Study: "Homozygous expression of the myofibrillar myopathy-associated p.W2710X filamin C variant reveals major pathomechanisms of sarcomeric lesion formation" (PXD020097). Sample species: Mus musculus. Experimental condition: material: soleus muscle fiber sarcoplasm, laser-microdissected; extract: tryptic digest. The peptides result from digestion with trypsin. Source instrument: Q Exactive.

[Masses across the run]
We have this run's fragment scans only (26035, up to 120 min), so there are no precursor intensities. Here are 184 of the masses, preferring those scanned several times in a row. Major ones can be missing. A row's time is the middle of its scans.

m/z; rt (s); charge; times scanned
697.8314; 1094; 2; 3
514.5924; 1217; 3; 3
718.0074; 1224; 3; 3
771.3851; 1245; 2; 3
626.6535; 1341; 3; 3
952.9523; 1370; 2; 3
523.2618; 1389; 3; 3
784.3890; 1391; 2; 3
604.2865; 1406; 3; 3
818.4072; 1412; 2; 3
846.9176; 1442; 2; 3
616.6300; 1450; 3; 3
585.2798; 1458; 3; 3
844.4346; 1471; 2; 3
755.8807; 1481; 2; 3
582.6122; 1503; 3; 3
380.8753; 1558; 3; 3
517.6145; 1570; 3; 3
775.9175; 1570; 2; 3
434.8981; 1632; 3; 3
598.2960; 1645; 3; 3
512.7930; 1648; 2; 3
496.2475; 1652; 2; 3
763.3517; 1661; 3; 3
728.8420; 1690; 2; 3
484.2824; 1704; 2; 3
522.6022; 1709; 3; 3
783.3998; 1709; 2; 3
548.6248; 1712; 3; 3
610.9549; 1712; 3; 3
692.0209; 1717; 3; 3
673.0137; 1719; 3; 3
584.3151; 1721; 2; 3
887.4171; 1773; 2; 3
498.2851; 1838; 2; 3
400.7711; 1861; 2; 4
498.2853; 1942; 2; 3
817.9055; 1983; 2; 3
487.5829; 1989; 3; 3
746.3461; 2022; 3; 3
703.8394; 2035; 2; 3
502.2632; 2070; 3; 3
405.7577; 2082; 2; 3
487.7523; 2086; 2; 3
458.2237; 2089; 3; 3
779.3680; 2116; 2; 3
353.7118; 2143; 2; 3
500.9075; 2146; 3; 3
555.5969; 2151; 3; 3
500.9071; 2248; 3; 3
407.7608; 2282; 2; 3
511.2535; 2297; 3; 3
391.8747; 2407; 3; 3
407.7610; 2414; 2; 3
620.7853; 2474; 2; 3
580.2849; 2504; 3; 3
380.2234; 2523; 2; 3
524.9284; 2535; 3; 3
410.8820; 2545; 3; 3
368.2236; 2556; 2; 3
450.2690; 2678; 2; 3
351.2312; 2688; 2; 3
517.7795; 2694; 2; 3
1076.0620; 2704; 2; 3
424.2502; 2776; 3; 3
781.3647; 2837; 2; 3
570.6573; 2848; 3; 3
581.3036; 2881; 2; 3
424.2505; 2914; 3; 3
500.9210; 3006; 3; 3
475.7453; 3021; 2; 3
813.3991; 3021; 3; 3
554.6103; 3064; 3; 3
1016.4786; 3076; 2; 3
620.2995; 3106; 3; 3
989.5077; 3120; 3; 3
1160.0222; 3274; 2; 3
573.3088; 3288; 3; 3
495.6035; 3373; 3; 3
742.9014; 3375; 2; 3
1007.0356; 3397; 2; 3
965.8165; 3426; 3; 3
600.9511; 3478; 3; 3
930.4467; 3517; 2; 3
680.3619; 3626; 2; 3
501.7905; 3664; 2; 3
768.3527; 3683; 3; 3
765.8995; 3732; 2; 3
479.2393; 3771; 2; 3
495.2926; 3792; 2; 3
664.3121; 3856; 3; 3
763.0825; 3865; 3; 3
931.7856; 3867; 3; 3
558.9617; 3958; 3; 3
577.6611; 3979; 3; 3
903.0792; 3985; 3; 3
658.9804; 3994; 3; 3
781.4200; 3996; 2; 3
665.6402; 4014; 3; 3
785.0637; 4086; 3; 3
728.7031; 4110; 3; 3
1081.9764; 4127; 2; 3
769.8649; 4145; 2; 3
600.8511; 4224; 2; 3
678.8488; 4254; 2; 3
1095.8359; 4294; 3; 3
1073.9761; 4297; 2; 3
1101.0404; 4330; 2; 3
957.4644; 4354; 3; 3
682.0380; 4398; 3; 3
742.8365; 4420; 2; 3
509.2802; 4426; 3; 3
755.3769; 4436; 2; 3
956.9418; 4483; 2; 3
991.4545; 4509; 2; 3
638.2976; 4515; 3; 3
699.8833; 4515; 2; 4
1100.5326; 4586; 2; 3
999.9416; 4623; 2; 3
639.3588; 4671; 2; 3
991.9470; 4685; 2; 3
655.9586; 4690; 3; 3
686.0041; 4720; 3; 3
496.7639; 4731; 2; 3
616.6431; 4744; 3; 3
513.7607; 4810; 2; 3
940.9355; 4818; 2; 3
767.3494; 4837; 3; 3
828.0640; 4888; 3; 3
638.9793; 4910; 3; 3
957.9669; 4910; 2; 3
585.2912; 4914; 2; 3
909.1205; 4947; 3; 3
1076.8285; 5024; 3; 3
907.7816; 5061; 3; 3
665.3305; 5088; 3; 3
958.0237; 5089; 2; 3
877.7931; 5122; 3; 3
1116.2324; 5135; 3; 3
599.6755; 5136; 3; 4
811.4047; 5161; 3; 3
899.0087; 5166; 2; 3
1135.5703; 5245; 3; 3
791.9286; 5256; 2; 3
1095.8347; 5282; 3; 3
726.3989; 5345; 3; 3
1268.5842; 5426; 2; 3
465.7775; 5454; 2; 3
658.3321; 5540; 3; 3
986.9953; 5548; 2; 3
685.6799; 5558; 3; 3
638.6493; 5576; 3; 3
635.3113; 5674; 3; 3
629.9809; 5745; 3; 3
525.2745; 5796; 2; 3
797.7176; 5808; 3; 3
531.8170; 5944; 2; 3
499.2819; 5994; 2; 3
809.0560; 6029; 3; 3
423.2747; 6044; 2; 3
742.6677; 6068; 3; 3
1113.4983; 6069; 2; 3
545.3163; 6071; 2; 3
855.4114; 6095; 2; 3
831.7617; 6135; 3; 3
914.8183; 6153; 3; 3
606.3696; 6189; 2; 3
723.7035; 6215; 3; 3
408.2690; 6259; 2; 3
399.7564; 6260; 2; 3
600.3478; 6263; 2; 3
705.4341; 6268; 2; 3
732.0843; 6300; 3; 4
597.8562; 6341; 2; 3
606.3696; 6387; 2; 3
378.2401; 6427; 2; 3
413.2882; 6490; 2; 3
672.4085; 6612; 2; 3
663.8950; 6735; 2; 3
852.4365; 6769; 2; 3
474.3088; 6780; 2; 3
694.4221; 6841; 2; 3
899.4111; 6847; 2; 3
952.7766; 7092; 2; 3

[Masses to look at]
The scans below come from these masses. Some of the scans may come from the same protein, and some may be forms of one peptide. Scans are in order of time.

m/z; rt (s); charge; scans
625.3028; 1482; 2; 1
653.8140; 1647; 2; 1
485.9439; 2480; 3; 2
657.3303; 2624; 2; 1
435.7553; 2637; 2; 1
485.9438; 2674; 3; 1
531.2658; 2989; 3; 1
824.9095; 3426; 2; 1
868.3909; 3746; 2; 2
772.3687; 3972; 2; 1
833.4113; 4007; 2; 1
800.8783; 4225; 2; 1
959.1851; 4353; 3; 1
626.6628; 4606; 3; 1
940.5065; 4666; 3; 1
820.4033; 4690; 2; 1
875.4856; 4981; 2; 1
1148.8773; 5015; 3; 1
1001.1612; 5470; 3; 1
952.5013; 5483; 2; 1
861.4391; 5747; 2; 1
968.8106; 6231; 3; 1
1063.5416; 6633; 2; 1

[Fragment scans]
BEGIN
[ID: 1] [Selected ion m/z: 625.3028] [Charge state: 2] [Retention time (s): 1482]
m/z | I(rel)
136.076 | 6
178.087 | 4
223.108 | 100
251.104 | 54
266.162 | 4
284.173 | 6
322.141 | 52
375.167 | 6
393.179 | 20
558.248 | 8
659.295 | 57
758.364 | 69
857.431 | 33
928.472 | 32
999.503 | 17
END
Shortlist:
  SYAAVVTNC[Carbamidomethyl]HK: confident
Protein: Titin (Ttn, A2ASS6)
Labelled peaks:
136.076,immonium Y
223.108,a2
251.104,b2
266.162,y2-H2O
284.173,y2
322.141,b3
375.167,b4-H2O
393.179,b4
558.248,y4
659.295,y5
758.364,y6
857.431,y7
928.472,y8
999.503,y9

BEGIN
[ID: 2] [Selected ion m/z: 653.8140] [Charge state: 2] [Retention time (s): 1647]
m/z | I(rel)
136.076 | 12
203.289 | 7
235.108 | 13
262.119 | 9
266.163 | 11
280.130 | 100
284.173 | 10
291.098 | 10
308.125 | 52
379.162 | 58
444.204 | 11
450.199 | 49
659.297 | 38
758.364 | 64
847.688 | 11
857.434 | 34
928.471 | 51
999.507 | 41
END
Compared with scan 1, the neutral mass is about 57.02 Da heavier. The peaks in common include scan 1's y2, y5, y6, y7, y8 and y9. Moved by the same mass: scan 1's b2 to 308.125, b3 to 379.162, b4 to 450.199.
Shortlist:
  [Carbamidomethyl]-SYAAVVTNC[Carbamidomethyl]HK: leaning
Protein: Titin (Ttn, A2ASS6), if the peptide is right
Labelled peaks:
136.076,immonium Y
235.108,internal YA
266.163,y2-H2O
280.130,a2
284.173,y2
308.125,b2
379.162,b3
444.204,y3
450.199,b4
659.297,y5
758.364,y6
857.434,y7
928.471,y8
999.507,y9

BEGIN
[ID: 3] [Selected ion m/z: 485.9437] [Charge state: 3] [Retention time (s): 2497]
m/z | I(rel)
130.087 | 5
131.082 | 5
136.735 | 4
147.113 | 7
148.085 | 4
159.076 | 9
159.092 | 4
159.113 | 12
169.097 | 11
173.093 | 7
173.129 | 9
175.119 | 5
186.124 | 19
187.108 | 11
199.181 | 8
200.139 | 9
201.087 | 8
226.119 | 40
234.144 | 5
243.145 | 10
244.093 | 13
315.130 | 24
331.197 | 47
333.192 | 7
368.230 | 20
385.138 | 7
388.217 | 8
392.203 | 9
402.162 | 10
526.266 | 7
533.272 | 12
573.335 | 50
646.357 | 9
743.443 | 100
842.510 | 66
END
Shortlist:
  VSAENIVGIGK[Carbamidomethyl]PSK: leaning
Protein: Titin (Ttn, A2ASS6), if the peptide is right
Labelled peaks:
130.087,y1-NH3
131.082,internal SA-CO
147.113,y1
159.076,internal SA
159.113,a2
169.097,b2-H2O
173.093,internal AE-CO
187.108,b2
201.087,internal AE
234.144,y2
243.145,internal GK[Carbamidomethyl]
244.093,internal EN
315.130,internal AEN
331.197,y3
402.162,internal SAEN
573.335,y5
646.357,b13-H2O++
743.443,y7
842.510,y8

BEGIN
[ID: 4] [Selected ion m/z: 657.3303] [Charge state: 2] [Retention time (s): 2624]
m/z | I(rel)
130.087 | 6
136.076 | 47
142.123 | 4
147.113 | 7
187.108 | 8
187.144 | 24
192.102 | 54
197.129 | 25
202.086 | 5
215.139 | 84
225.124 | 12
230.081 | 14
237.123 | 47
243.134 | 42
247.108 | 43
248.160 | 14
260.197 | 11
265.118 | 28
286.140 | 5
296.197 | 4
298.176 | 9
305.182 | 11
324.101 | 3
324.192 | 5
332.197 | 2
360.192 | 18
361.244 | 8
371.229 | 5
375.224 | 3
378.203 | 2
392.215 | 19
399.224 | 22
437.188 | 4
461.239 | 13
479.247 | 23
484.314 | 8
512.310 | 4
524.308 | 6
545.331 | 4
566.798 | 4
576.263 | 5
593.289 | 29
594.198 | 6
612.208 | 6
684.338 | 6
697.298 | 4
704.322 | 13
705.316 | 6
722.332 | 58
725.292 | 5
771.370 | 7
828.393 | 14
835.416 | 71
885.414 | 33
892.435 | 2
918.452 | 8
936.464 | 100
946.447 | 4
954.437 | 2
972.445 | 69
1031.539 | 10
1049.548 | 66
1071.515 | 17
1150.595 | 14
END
Shortlist:
  YTLTLENSSGTK: confident
Protein: Titin (Ttn, A2ASS6)
Labelled peaks:
130.087,y1-NH3
136.076,immonium Y
147.113,y1
187.144,internal TL-CO
197.129,internal TL-H2O
215.139,internal TL
225.124,internal LE-H2O
237.123,a2
243.134,internal LE
247.108,b2-H2O
248.160,y2
265.118,b2
305.182,y3
360.192,b3-H2O
378.203,b3
392.215,y4
461.239,b4-H2O
479.247,b4
566.798,y11-H2O++
576.263,y6-NH3
593.289,y6
704.322,y7-H2O
722.332,y7
835.416,b7
918.452,y9-H2O
936.464,y9
1031.539,y10-H2O
1049.548,y10
1150.595,y11

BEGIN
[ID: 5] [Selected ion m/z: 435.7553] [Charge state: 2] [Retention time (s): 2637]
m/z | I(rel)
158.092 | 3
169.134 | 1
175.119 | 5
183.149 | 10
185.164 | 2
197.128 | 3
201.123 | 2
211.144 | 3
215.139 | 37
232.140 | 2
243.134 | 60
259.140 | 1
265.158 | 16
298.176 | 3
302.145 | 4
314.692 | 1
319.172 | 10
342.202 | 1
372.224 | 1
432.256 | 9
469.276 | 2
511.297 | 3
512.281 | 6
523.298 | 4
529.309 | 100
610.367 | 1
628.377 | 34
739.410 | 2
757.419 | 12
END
Shortlist:
  IEVPISGR: confident
Protein: Titin (Ttn, A2ASS6)
Labelled peaks:
158.092,y1-NH3
169.134,internal VP-CO
175.119,y1
183.149,internal PI-CO
197.128,internal VP
201.123,internal IS
211.144,internal PI
215.139,a2
232.140,y2
243.134,b2
265.158,y5++
298.176,internal PIS
302.145,y3-NH3
314.692,y6++
319.172,y3
342.202,b3
432.256,y4
511.297,y5-H2O
512.281,y5-NH3
529.309,y5
610.367,y6-H2O
628.377,y6
739.410,y7-H2O
757.419,y7

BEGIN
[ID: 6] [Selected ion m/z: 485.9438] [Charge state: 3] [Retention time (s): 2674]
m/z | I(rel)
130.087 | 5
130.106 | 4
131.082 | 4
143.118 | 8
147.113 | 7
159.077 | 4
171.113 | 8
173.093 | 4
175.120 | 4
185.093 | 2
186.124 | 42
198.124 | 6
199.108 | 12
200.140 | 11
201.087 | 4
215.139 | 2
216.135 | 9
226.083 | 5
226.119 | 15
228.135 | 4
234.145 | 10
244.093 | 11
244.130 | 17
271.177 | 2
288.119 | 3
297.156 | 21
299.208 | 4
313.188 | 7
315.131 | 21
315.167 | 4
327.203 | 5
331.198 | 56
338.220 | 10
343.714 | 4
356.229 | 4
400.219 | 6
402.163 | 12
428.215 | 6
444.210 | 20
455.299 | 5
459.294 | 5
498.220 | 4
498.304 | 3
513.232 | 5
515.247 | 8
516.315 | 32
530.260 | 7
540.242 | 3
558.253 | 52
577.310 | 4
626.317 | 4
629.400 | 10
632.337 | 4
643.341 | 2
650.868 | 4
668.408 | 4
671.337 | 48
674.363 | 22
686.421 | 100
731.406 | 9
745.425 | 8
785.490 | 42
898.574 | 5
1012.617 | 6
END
Shortlist:
  [Carbamidomethyl]-VSAENIVGIGKPSK: leaning
Protein: Titin (Ttn, A2ASS6), if the peptide is right
Labelled peaks:
130.087,y1-NH3
131.082,internal SA-CO
143.118,internal GI-CO
147.113,y1
159.077,internal SA
171.113,internal GI
173.093,internal AE-CO
185.093,internal PS
186.124,internal GK
200.140,internal NI-CO
201.087,internal AE
216.135,a2
226.083,internal EN-H2O
226.119,b2-H2O
228.135,internal NI
234.145,y2
244.093,internal EN
244.130,b2
288.119,internal SAE
297.156,b3-H2O
299.208,internal IGK
313.188,y3-H2O
315.131,internal AEN
315.167,b3
327.203,internal NIV
331.198,y3
343.714,y7++
356.229,internal GIGK
402.163,internal SAEN
428.215,internal AENI
444.210,b4
459.294,y4
498.304,y5-H2O
516.315,y5
530.260,a5
540.242,b5-H2O
558.253,b5
629.400,y6
643.341,a6
668.408,y7-H2O
671.337,b6
686.421,y7
785.490,y8
898.574,y9
1012.617,y10

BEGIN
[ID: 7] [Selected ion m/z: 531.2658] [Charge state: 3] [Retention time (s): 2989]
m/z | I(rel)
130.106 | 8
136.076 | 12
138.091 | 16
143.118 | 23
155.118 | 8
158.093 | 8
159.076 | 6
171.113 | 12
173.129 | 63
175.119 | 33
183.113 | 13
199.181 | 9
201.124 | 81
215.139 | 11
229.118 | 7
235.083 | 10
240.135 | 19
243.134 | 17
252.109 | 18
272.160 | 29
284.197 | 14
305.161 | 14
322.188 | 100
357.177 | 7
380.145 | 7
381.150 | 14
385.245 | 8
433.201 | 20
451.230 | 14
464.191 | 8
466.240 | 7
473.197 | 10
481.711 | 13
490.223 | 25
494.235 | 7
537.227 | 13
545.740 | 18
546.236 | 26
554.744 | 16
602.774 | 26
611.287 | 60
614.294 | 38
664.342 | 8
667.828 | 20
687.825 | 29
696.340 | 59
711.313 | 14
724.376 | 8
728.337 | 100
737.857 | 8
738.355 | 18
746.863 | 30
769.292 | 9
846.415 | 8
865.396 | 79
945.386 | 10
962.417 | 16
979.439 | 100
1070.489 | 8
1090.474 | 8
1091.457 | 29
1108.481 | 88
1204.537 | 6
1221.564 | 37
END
Shortlist:
  VTGLLENHNYEFR: confident
Protein: Titin (Ttn, A2ASS6)
Labelled peaks:
136.076,immonium Y
143.118,internal GL-CO
158.093,y1-NH3
159.076,internal TG
171.113,internal GL
173.129,a2
175.119,y1
183.113,b2-H2O
201.124,b2
215.139,internal LE-CO
240.135,b3-H2O
243.134,internal LE
252.109,internal NH
272.160,internal TGL
284.197,internal GLL
305.161,y2-NH3
322.188,y2
357.177,internal LEN
381.150,internal ENH
385.245,internal TGLL
433.201,y6++
451.230,y3
481.711,y7-NH3++
490.223,y7++
494.235,internal LENH
545.740,y8-H2O++
546.236,y8-NH3++
554.744,y8++
602.774,y9-NH3++
611.287,y9++
614.294,y4
667.828,y10++
687.825,y11-NH3++
696.340,y11++
711.313,y5-NH3
728.337,y5
737.857,y12-H2O++
738.355,y12-NH3++
746.863,y12++
865.396,y6
962.417,y7-NH3
979.439,y7
1090.474,y8-H2O
1091.457,y8-NH3
1108.481,y8
1204.537,y9-NH3
1221.564,y9

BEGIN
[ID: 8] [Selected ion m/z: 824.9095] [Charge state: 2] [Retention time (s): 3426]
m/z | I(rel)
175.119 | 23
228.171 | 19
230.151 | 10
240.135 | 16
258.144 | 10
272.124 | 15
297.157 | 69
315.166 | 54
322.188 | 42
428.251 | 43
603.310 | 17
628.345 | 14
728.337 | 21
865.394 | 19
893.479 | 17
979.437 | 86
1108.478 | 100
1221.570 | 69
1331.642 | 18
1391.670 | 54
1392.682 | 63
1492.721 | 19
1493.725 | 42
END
Compared with scan 7, this peptide measures about 57.03 Da heavier. Shared peaks include that scan's y1, y2, y5, y6, y7, y8 and y9.
Shortlist:
  [Carbamidomethyl]-VTGLLENHNYEFR: fairly confident
Protein: Titin (Ttn, A2ASS6)
Labelled peaks:
175.119,y1
230.151,a2
240.135,b2-H2O
258.144,b2
297.157,b3-H2O
315.166,b3
322.188,y2
428.251,b4
728.337,y5
865.394,y6
979.437,y7
1108.478,y8
1221.570,y9
1391.670,y11
1392.682,y11 M+1
1492.721,y12

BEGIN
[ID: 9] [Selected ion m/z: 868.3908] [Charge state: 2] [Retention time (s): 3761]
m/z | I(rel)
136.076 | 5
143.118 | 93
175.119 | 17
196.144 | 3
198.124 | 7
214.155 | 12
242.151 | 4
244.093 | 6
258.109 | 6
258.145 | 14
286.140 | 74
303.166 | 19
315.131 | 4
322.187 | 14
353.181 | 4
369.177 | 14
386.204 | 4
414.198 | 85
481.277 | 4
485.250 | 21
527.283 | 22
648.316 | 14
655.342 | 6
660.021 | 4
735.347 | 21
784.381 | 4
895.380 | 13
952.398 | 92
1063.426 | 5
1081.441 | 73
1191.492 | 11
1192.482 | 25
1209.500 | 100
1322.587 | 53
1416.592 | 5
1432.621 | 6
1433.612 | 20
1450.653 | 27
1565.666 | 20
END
Shortlist:
  [Carbamidomethyl]-IDQLQEGC[Carbamidomethyl]SYYFR: fairly confident
Protein: Titin (Ttn, A2ASS6)
Labelled peaks:
136.076,immonium Y
143.118,a1
175.119,y1
214.155,internal QL-CO
242.151,internal QL
244.093,internal DQ
258.109,internal QE
258.145,a2
286.140,b2
315.131,internal QEG
322.187,y2
386.204,a3
414.198,b3
485.250,y3
527.283,b4
648.316,y4
655.342,b5
735.347,y5
784.381,b6
895.380,y6
952.398,y7
1063.426,y8-H2O
1081.441,y8
1191.492,y9-H2O
1192.482,y9-NH3
1209.500,y9
1322.587,y10
1432.621,y11-H2O
1433.612,y11-NH3
1450.653,y11
1565.666,y12

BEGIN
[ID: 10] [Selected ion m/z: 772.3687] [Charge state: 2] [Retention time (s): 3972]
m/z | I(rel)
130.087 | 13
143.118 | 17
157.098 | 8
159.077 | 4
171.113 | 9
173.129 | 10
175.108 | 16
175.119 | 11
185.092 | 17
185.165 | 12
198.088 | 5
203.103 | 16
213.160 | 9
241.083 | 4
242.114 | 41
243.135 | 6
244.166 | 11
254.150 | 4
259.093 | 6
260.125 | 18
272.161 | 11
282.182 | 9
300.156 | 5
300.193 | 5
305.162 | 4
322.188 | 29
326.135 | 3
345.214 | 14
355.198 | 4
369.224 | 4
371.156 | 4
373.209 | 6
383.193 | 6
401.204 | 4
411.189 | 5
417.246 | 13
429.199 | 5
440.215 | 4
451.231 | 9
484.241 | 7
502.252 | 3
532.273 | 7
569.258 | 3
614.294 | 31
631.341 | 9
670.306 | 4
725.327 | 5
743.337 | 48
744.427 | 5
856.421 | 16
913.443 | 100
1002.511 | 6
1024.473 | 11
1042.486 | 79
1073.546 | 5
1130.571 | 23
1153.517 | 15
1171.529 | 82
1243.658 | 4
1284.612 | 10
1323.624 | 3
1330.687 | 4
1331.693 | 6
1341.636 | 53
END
Shortlist:
  TTGLEEGIEYEFR: confident
Protein: Titin (Ttn, A2ASS6)
Labelled peaks:
143.118,internal GL-CO
159.077,internal TG
171.113,internal GL
175.108,a2
175.119,y1
185.092,b2-H2O
203.103,b2
241.083,internal EE-H2O
242.114,b3-H2O
243.135,internal LE
254.150,internal TGL-H2O
259.093,internal EE
260.125,b3
272.161,internal TGL
300.156,internal GLE
305.162,y2-NH3
322.188,y2
345.214,a4
355.198,b4-H2O
373.209,b4
401.204,internal TGLE
429.199,internal GLEE
451.231,y3
484.241,b5-H2O
502.252,b5
614.294,y4
670.306,b7-H2O
725.327,y5-H2O
743.337,y5
856.421,y6
913.443,y7
1024.473,y8-H2O
1042.486,y8
1153.517,y9-H2O
1171.529,y9
1284.612,y10
1323.624,y11-H2O
1341.636,y11

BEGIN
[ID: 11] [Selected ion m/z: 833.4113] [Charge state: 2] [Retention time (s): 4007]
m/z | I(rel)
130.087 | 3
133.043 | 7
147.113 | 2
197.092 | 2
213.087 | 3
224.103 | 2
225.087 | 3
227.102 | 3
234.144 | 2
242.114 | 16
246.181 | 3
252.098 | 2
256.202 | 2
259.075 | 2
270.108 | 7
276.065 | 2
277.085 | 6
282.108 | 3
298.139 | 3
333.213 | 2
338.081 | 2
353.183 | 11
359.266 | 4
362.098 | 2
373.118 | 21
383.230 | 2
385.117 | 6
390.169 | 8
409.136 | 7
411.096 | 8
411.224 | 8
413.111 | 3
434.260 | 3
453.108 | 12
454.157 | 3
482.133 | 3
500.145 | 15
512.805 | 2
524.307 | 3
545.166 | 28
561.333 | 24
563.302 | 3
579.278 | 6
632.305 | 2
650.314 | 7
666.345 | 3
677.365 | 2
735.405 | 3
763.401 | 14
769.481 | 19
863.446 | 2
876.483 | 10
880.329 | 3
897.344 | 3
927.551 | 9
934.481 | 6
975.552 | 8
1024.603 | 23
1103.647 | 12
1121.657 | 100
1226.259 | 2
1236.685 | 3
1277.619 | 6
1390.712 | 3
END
Shortlist:
  [Carbamidomethyl]-DPC[Carbamidomethyl]DPPGTPEAIIVK: leaning
Protein: Titin (Ttn, A2ASS6), if the peptide is right
Labelled peaks:
130.087,y1-NH3
133.043,immonium C(cam)
147.113,y1
213.087,internal DP
227.102,internal PE
242.114,a2
246.181,y2
252.098,b2-H2O
270.108,b2
276.065,internal C[Carbamidomethyl]D
298.139,internal PEA
353.183,internal PPGT
359.266,y3
373.118,internal PC[Carbamidomethyl]D
411.224,internal PEAI
512.805,y10++
524.307,internal PEAII
545.166,b4
561.333,y11++
579.278,internal PPGTPE
769.481,y7
897.344,b8
927.551,y9
1024.603,y10
1103.647,y11-H2O
1121.657,y11
1236.685,y12

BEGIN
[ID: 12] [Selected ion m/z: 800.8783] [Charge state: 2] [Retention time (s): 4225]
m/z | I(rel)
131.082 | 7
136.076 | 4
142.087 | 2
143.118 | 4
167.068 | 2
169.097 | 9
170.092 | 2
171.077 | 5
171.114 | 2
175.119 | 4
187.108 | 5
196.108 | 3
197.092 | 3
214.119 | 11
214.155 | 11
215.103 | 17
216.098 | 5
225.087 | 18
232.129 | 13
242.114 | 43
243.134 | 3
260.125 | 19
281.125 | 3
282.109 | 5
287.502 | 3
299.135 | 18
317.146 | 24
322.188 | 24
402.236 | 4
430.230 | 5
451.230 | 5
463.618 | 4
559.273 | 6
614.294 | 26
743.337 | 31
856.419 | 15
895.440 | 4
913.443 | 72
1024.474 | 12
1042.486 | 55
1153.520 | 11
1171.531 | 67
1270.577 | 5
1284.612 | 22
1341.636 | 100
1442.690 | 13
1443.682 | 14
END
Relative to scan 10, this peptide measures about 57.02 Da heavier. The peaks in common include that scan's y4, y5, y6, y7, y8, y9, y10 and y11. Moved by the same mass: scan 10's b2 to 260.125, b3 to 317.146, b4 to 430.230, b5 to 559.273.
Shortlist:
  [Carbamidomethyl]-TTGLEEGIEYEFR: fairly confident
Protein: Titin (Ttn, A2ASS6)
Labelled peaks:
131.082,a1
136.076,immonium Y
143.118,internal GL-CO
171.114,internal GL
175.119,y1
232.129,a2
242.114,b2-H2O
243.134,internal LE
260.125,b2
299.135,b3-H2O
317.146,b3
322.188,y2
402.236,a4
430.230,b4
451.230,y3
559.273,b5
614.294,y4
743.337,y5
856.419,y6
895.440,y7-H2O
913.443,y7
1024.474,y8-H2O
1042.486,y8
1153.520,y9-H2O
1171.531,y9
1284.612,y10
1341.636,y11
1442.690,y12
1443.682,y12 M+1

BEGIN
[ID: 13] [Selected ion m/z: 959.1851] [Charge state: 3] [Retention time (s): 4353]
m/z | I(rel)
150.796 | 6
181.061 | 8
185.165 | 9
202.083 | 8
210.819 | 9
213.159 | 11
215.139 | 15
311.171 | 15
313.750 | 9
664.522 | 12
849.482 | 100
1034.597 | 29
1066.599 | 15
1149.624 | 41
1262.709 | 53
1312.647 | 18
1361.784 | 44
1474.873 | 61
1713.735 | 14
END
Shortlist:
  LTNSAGEATETLNVIVLDK[Carbamidomethyl]PGPPTGPVK: tentative
Protein: Titin (Ttn, A2ASS6), if the peptide is right
Labelled peaks:
185.165,internal VI-CO
202.083,internal NS
213.159,internal VI
215.139,b2
311.171,b3-H2O
849.482,y9
1034.597,y10
1066.599,y20++
1149.624,y11
1262.709,y12
1361.784,y13
1474.873,y14

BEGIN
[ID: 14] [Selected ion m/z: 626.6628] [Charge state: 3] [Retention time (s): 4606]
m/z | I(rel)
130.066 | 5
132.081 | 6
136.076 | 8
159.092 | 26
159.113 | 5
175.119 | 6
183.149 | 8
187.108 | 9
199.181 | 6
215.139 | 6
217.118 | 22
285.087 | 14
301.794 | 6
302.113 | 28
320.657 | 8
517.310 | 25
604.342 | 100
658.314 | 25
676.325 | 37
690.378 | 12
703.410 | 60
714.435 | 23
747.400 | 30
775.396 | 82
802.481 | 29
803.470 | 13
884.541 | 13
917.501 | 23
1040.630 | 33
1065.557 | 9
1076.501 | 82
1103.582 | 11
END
Shortlist:
  RDTTTTVWDVVSATVAR: confident
Protein: Titin (Ttn, A2ASS6)
Labelled peaks:
159.092,immonium W
159.113,internal VS-CO
175.119,y1
187.108,internal VS
302.113,internal WD
517.310,y5
604.342,y6
658.314,b6-H2O
676.325,b6
703.410,y7
747.400,a7
775.396,b7
802.481,y8
917.501,y9
1076.501,b9
1103.582,y10

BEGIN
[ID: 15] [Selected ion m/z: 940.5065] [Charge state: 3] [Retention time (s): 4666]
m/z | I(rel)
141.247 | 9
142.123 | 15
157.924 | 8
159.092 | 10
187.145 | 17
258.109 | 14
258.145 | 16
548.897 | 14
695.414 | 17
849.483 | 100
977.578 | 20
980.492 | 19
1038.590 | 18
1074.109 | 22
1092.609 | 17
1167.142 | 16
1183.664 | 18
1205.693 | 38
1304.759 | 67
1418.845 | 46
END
Shortlist:
  LTNSAGEATETLN[Deamidated]VIVLDKPGPPTGPVK: leaning
Protein: Titin (Ttn, A2ASS6), if the peptide is right
Labelled peaks:
187.145,a2
258.109,internal AGE
695.414,y7
849.483,y9
977.578,y10
1038.590,y20++
1074.109,y21++
1092.609,y11
1167.142,y23++
1205.693,y12
1304.759,y13

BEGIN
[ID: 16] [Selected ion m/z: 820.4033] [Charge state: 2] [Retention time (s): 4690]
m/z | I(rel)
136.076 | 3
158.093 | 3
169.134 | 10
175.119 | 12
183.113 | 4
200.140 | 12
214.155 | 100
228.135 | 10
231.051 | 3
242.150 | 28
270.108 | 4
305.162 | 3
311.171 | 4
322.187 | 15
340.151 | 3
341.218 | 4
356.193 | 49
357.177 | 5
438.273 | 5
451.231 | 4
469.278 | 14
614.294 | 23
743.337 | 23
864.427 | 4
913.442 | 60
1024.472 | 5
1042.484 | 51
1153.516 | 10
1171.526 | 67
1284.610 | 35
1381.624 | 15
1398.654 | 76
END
Shortlist:
  [Carbamidomethyl]-ALNLEEGIEYEFR: leaning
Protein: Titin (Ttn, A2ASS6), if the peptide is right
Labelled peaks:
136.076,immonium Y
158.093,y1-NH3
175.119,y1
200.140,internal LN-CO
214.155,a2
228.135,internal LN
242.150,b2
305.162,y2-NH3
322.187,y2
341.218,internal LNL
356.193,b3
357.177,internal NLE
451.231,y3
469.278,b4
614.294,y4
743.337,y5
913.442,y7
1024.472,y8-H2O
1042.484,y8
1153.516,y9-H2O
1171.526,y9
1284.610,y10
1381.624,y11-NH3
1398.654,y11

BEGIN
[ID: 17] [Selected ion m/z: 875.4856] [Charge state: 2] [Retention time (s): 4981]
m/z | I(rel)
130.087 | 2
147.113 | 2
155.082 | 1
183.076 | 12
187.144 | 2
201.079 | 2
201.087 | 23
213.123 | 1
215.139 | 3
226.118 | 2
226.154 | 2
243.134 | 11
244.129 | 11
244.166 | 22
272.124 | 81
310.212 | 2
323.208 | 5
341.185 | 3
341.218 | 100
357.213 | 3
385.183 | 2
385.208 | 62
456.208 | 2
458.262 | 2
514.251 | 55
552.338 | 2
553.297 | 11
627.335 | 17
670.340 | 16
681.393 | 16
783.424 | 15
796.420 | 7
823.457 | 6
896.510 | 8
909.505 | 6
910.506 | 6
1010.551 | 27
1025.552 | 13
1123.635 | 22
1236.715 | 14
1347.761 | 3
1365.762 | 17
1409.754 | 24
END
Shortlist:
  [Formyl]-TAAIEIITLDKPDPPK: fairly confident
Protein: Titin (Ttn, A2ASS6)
Labelled peaks:
130.087,y1-NH3
147.113,y1
183.076,b2-H2O
187.144,internal IT-CO
201.087,b2
215.139,internal IT
226.154,y2-H2O
243.134,internal IE
244.129,a3
244.166,y2
272.124,b3
323.208,y3-H2O
341.185,internal DKP
341.218,y3
357.213,a4
385.208,b4
456.208,internal DKPD
458.262,internal TLDK
514.251,b5
553.297,y5
627.335,b6
681.393,y6
796.420,y7
823.457,b8-H2O
909.505,y8
910.506,y8 M+1
1010.551,y9
1123.635,y10
1236.715,y11
1347.761,y12-H2O
1365.762,y12
1409.754,b13

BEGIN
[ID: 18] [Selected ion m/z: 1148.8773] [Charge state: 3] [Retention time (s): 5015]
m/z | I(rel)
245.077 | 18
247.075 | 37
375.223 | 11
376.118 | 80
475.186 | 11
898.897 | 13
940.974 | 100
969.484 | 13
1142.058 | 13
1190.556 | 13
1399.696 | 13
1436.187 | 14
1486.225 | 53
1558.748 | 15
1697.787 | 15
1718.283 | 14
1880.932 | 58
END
Shortlist:
  MDEVTADSVTLSWEPPKYDGGSSINNYIVEK: fairly confident
Protein: Titin (Ttn, A2ASS6)
Labelled peaks:
245.077,internal DE
247.075,b2
375.223,y3
376.118,b3
475.186,b4
940.974,y17++
1142.058,y20++
1399.696,y25++
1558.748,y14
1880.932,y17

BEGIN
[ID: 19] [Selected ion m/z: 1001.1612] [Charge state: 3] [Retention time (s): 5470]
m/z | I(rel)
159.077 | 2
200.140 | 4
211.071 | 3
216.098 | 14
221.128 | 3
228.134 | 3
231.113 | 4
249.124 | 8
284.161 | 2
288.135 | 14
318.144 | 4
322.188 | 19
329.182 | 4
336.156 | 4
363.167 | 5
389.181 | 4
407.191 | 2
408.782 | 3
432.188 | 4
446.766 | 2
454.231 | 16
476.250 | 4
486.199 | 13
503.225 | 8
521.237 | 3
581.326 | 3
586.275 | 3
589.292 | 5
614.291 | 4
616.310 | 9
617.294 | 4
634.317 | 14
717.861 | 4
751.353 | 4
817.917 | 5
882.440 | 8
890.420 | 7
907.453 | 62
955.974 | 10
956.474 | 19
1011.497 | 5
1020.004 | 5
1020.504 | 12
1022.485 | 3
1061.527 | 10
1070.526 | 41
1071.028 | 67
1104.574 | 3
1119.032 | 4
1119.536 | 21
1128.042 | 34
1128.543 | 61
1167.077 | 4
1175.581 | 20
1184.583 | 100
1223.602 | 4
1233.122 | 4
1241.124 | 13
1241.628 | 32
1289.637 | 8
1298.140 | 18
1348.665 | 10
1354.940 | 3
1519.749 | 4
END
Shortlist:
  ASFTNIIDTQFEVTGLLEDHRYEFR: confident
Protein: Titin (Ttn, A2ASS6)
Labelled peaks:
159.077,b2
200.140,internal NI-CO
216.098,internal TN
221.128,internal FT-CO
228.134,internal NI
231.113,internal FT-H2O
249.124,internal FT
288.135,b3-H2O
318.144,internal SFT-H2O
322.188,y2
329.182,internal TNI
336.156,internal SFT
363.167,internal FTN
389.181,b4-H2O
407.191,b4
454.231,y6++
476.250,internal FTNI
503.225,b5-H2O
521.237,b5
586.275,internal HRYE
614.291,y4
616.310,b6-H2O
617.294,b6-NH3
634.317,b6
717.861,y11++
817.917,y13++
882.440,y14++
890.420,y6-NH3
907.453,y6
955.974,y15++
956.474,y15++ M+1
1011.497,y16-NH3++
1020.004,y16++
1022.485,y7
1061.527,y17-H2O++
1070.526,y17++
1071.028,y17++ M+1
1119.032,y18-H2O++
1119.536,y18-NH3++
1128.042,y18++
1128.543,y18++ M+1
1175.581,y19-H2O++
1184.583,y19++
1241.124,y20++
1241.628,y20++ M+1
1289.637,y21-NH3++
1298.140,y21++
1348.665,y22++

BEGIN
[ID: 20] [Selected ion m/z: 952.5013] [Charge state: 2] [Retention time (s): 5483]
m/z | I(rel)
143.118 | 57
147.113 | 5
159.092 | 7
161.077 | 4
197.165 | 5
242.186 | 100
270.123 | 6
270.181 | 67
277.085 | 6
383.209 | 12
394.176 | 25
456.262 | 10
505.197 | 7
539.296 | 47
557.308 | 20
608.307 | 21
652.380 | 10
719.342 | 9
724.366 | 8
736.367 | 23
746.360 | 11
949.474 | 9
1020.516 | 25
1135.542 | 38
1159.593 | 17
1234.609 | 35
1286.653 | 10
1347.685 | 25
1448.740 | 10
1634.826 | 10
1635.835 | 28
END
Shortlist:
  [Carbamidomethyl]-LVWTLVDANVQTLSC[Carbamidomethyl]K: leaning
Protein: Titin (Ttn, A2ASS6), if the peptide is right
Labelled peaks:
143.118,a1
147.113,y1
159.092,immonium W
242.186,a2
270.181,b2
394.176,y3
456.262,b3
539.296,b4-H2O
557.308,b4
608.307,y5
652.380,b5-H2O
719.342,y6-NH3
736.367,y6
949.474,y8
1020.516,y9
1135.542,y10
1234.609,y11
1347.685,y12
1448.740,y13
1634.826,y14

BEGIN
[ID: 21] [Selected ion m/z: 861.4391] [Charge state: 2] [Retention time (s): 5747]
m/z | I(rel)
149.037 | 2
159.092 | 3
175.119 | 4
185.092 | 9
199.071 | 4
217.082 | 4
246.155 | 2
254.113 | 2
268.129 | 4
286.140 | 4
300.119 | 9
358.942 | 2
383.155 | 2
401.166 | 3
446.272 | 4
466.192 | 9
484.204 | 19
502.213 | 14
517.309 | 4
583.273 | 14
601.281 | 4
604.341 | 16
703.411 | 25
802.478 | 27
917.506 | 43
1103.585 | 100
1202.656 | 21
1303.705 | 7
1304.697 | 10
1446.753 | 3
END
Compared with scan 14, this peptide measures about 156.10 Da lighter. The peaks in common include scan 14's y1, y5, y6, y7, y8, y9 and y10.
Shortlist:
  DTTTTVWDVVSATVAR: confident
Protein: Titin (Ttn, A2ASS6)
Labelled peaks:
159.092,immonium W
175.119,y1
199.071,b2-H2O
217.082,b2
246.155,y2
300.119,b3-H2O
401.166,b4-H2O
446.272,y4
502.213,b5-H2O
517.309,y5
601.281,b6-H2O
604.341,y6
703.411,y7
802.478,y8
917.506,y9
1103.585,y10
1202.656,y11
1303.705,y12
1304.697,y12 M+1

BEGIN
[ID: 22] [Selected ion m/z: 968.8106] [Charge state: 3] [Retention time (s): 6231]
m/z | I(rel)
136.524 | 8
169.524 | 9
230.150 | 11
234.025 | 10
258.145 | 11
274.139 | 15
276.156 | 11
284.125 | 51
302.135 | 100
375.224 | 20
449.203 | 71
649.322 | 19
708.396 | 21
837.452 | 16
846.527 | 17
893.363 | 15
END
Shortlist:
  [Formyl]-SSVFLSWTKPIYDGGC[Carbamidomethyl]EIQGYIVEK: tentative
Protein: Titin (Ttn, A2ASS6), if the peptide is right
Labelled peaks:
230.150,internal TK
258.145,y2-H2O
274.139,a3
276.156,y2
284.125,b3-H2O
302.135,b3
375.224,y3
449.203,b4
649.322,b6
708.396,y6

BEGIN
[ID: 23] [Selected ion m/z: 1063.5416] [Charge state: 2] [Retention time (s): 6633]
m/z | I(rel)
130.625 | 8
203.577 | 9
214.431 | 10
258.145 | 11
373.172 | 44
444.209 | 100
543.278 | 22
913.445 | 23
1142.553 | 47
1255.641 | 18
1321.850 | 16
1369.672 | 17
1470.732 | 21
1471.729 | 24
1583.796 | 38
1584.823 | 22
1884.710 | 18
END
Shortlist:
  [Carbamidomethyl]-SLDAVITNLTQGEEYLFR: leaning
Protein: Titin (Ttn, A2ASS6), if the peptide is right
Labelled peaks:
258.145,b2
373.172,b3
444.209,b4
543.278,b5
913.445,y7
1142.553,y9
1255.641,y10
1369.672,y11
1470.732,y12
1471.729,y12 M+1
1583.796,y13

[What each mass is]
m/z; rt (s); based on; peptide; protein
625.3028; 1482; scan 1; SYAAVVTNC[Carbamidomethyl]HK; Ttn
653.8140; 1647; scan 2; [Carbamidomethyl]-SYAAVVTNC[Carbamidomethyl]HK (uncertain); Ttn, if the peptide is right
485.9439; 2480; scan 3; VSAENIVGIGK[Carbamidomethyl]PSK (uncertain); Ttn, if the peptide is right
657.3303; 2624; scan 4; YTLTLENSSGTK; Ttn
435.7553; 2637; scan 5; IEVPISGR; Ttn
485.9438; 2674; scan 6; [Carbamidomethyl]-VSAENIVGIGKPSK (uncertain); Ttn, if the peptide is right
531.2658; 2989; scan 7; VTGLLENHNYEFR; Ttn
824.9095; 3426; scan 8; [Carbamidomethyl]-VTGLLENHNYEFR; Ttn
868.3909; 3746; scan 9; [Carbamidomethyl]-IDQLQEGC[Carbamidomethyl]SYYFR; Ttn
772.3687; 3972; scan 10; TTGLEEGIEYEFR; Ttn
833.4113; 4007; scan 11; [Carbamidomethyl]-DPC[Carbamidomethyl]DPPGTPEAIIVK (uncertain); Ttn, if the peptide is right
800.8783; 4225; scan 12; [Carbamidomethyl]-TTGLEEGIEYEFR; Ttn
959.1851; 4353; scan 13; LTNSAGEATETLNVIVLDK[Carbamidomethyl]PGPPTGPVK (only a guess); Ttn, if the peptide is right
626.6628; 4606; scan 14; RDTTTTVWDVVSATVAR; Ttn
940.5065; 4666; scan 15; LTNSAGEATETLN[Deamidated]VIVLDKPGPPTGPVK (uncertain); Ttn, if the peptide is right
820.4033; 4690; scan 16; [Carbamidomethyl]-ALNLEEGIEYEFR (uncertain); Ttn, if the peptide is right
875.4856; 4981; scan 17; [Formyl]-TAAIEIITLDKPDPPK; Ttn
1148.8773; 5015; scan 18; MDEVTADSVTLSWEPPKYDGGSSINNYIVEK; Ttn
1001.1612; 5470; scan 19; ASFTNIIDTQFEVTGLLEDHRYEFR; Ttn
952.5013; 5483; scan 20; [Carbamidomethyl]-LVWTLVDANVQTLSC[Carbamidomethyl]K (uncertain); Ttn, if the peptide is right
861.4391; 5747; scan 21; DTTTTVWDVVSATVAR; Ttn
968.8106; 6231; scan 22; [Formyl]-SSVFLSWTKPIYDGGC[Carbamidomethyl]EIQGYIVEK (only a guess); Ttn, if the peptide is right
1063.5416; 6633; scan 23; [Carbamidomethyl]-SLDAVITNLTQGEEYLFR (uncertain); Ttn, if the peptide is right

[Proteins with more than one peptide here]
- Scans 1, 4, 5, 7, 8, 9, 10, 12, 14, 17, 18, 19 and 21: 11 peptides of Titin (Ttn, A2ASS6). These scans cover residues 24039-24069, 24191-24203, 24277-24301, 24587-24599, 24800-24811, 24868-24878, 24883-24895, 25038-25045, 25101-25116 and 25152-25168 of its 35213 residues. Scans 2, 3, 6, 11, 13, 15, 16, 20, 22 and 23 may belong here too.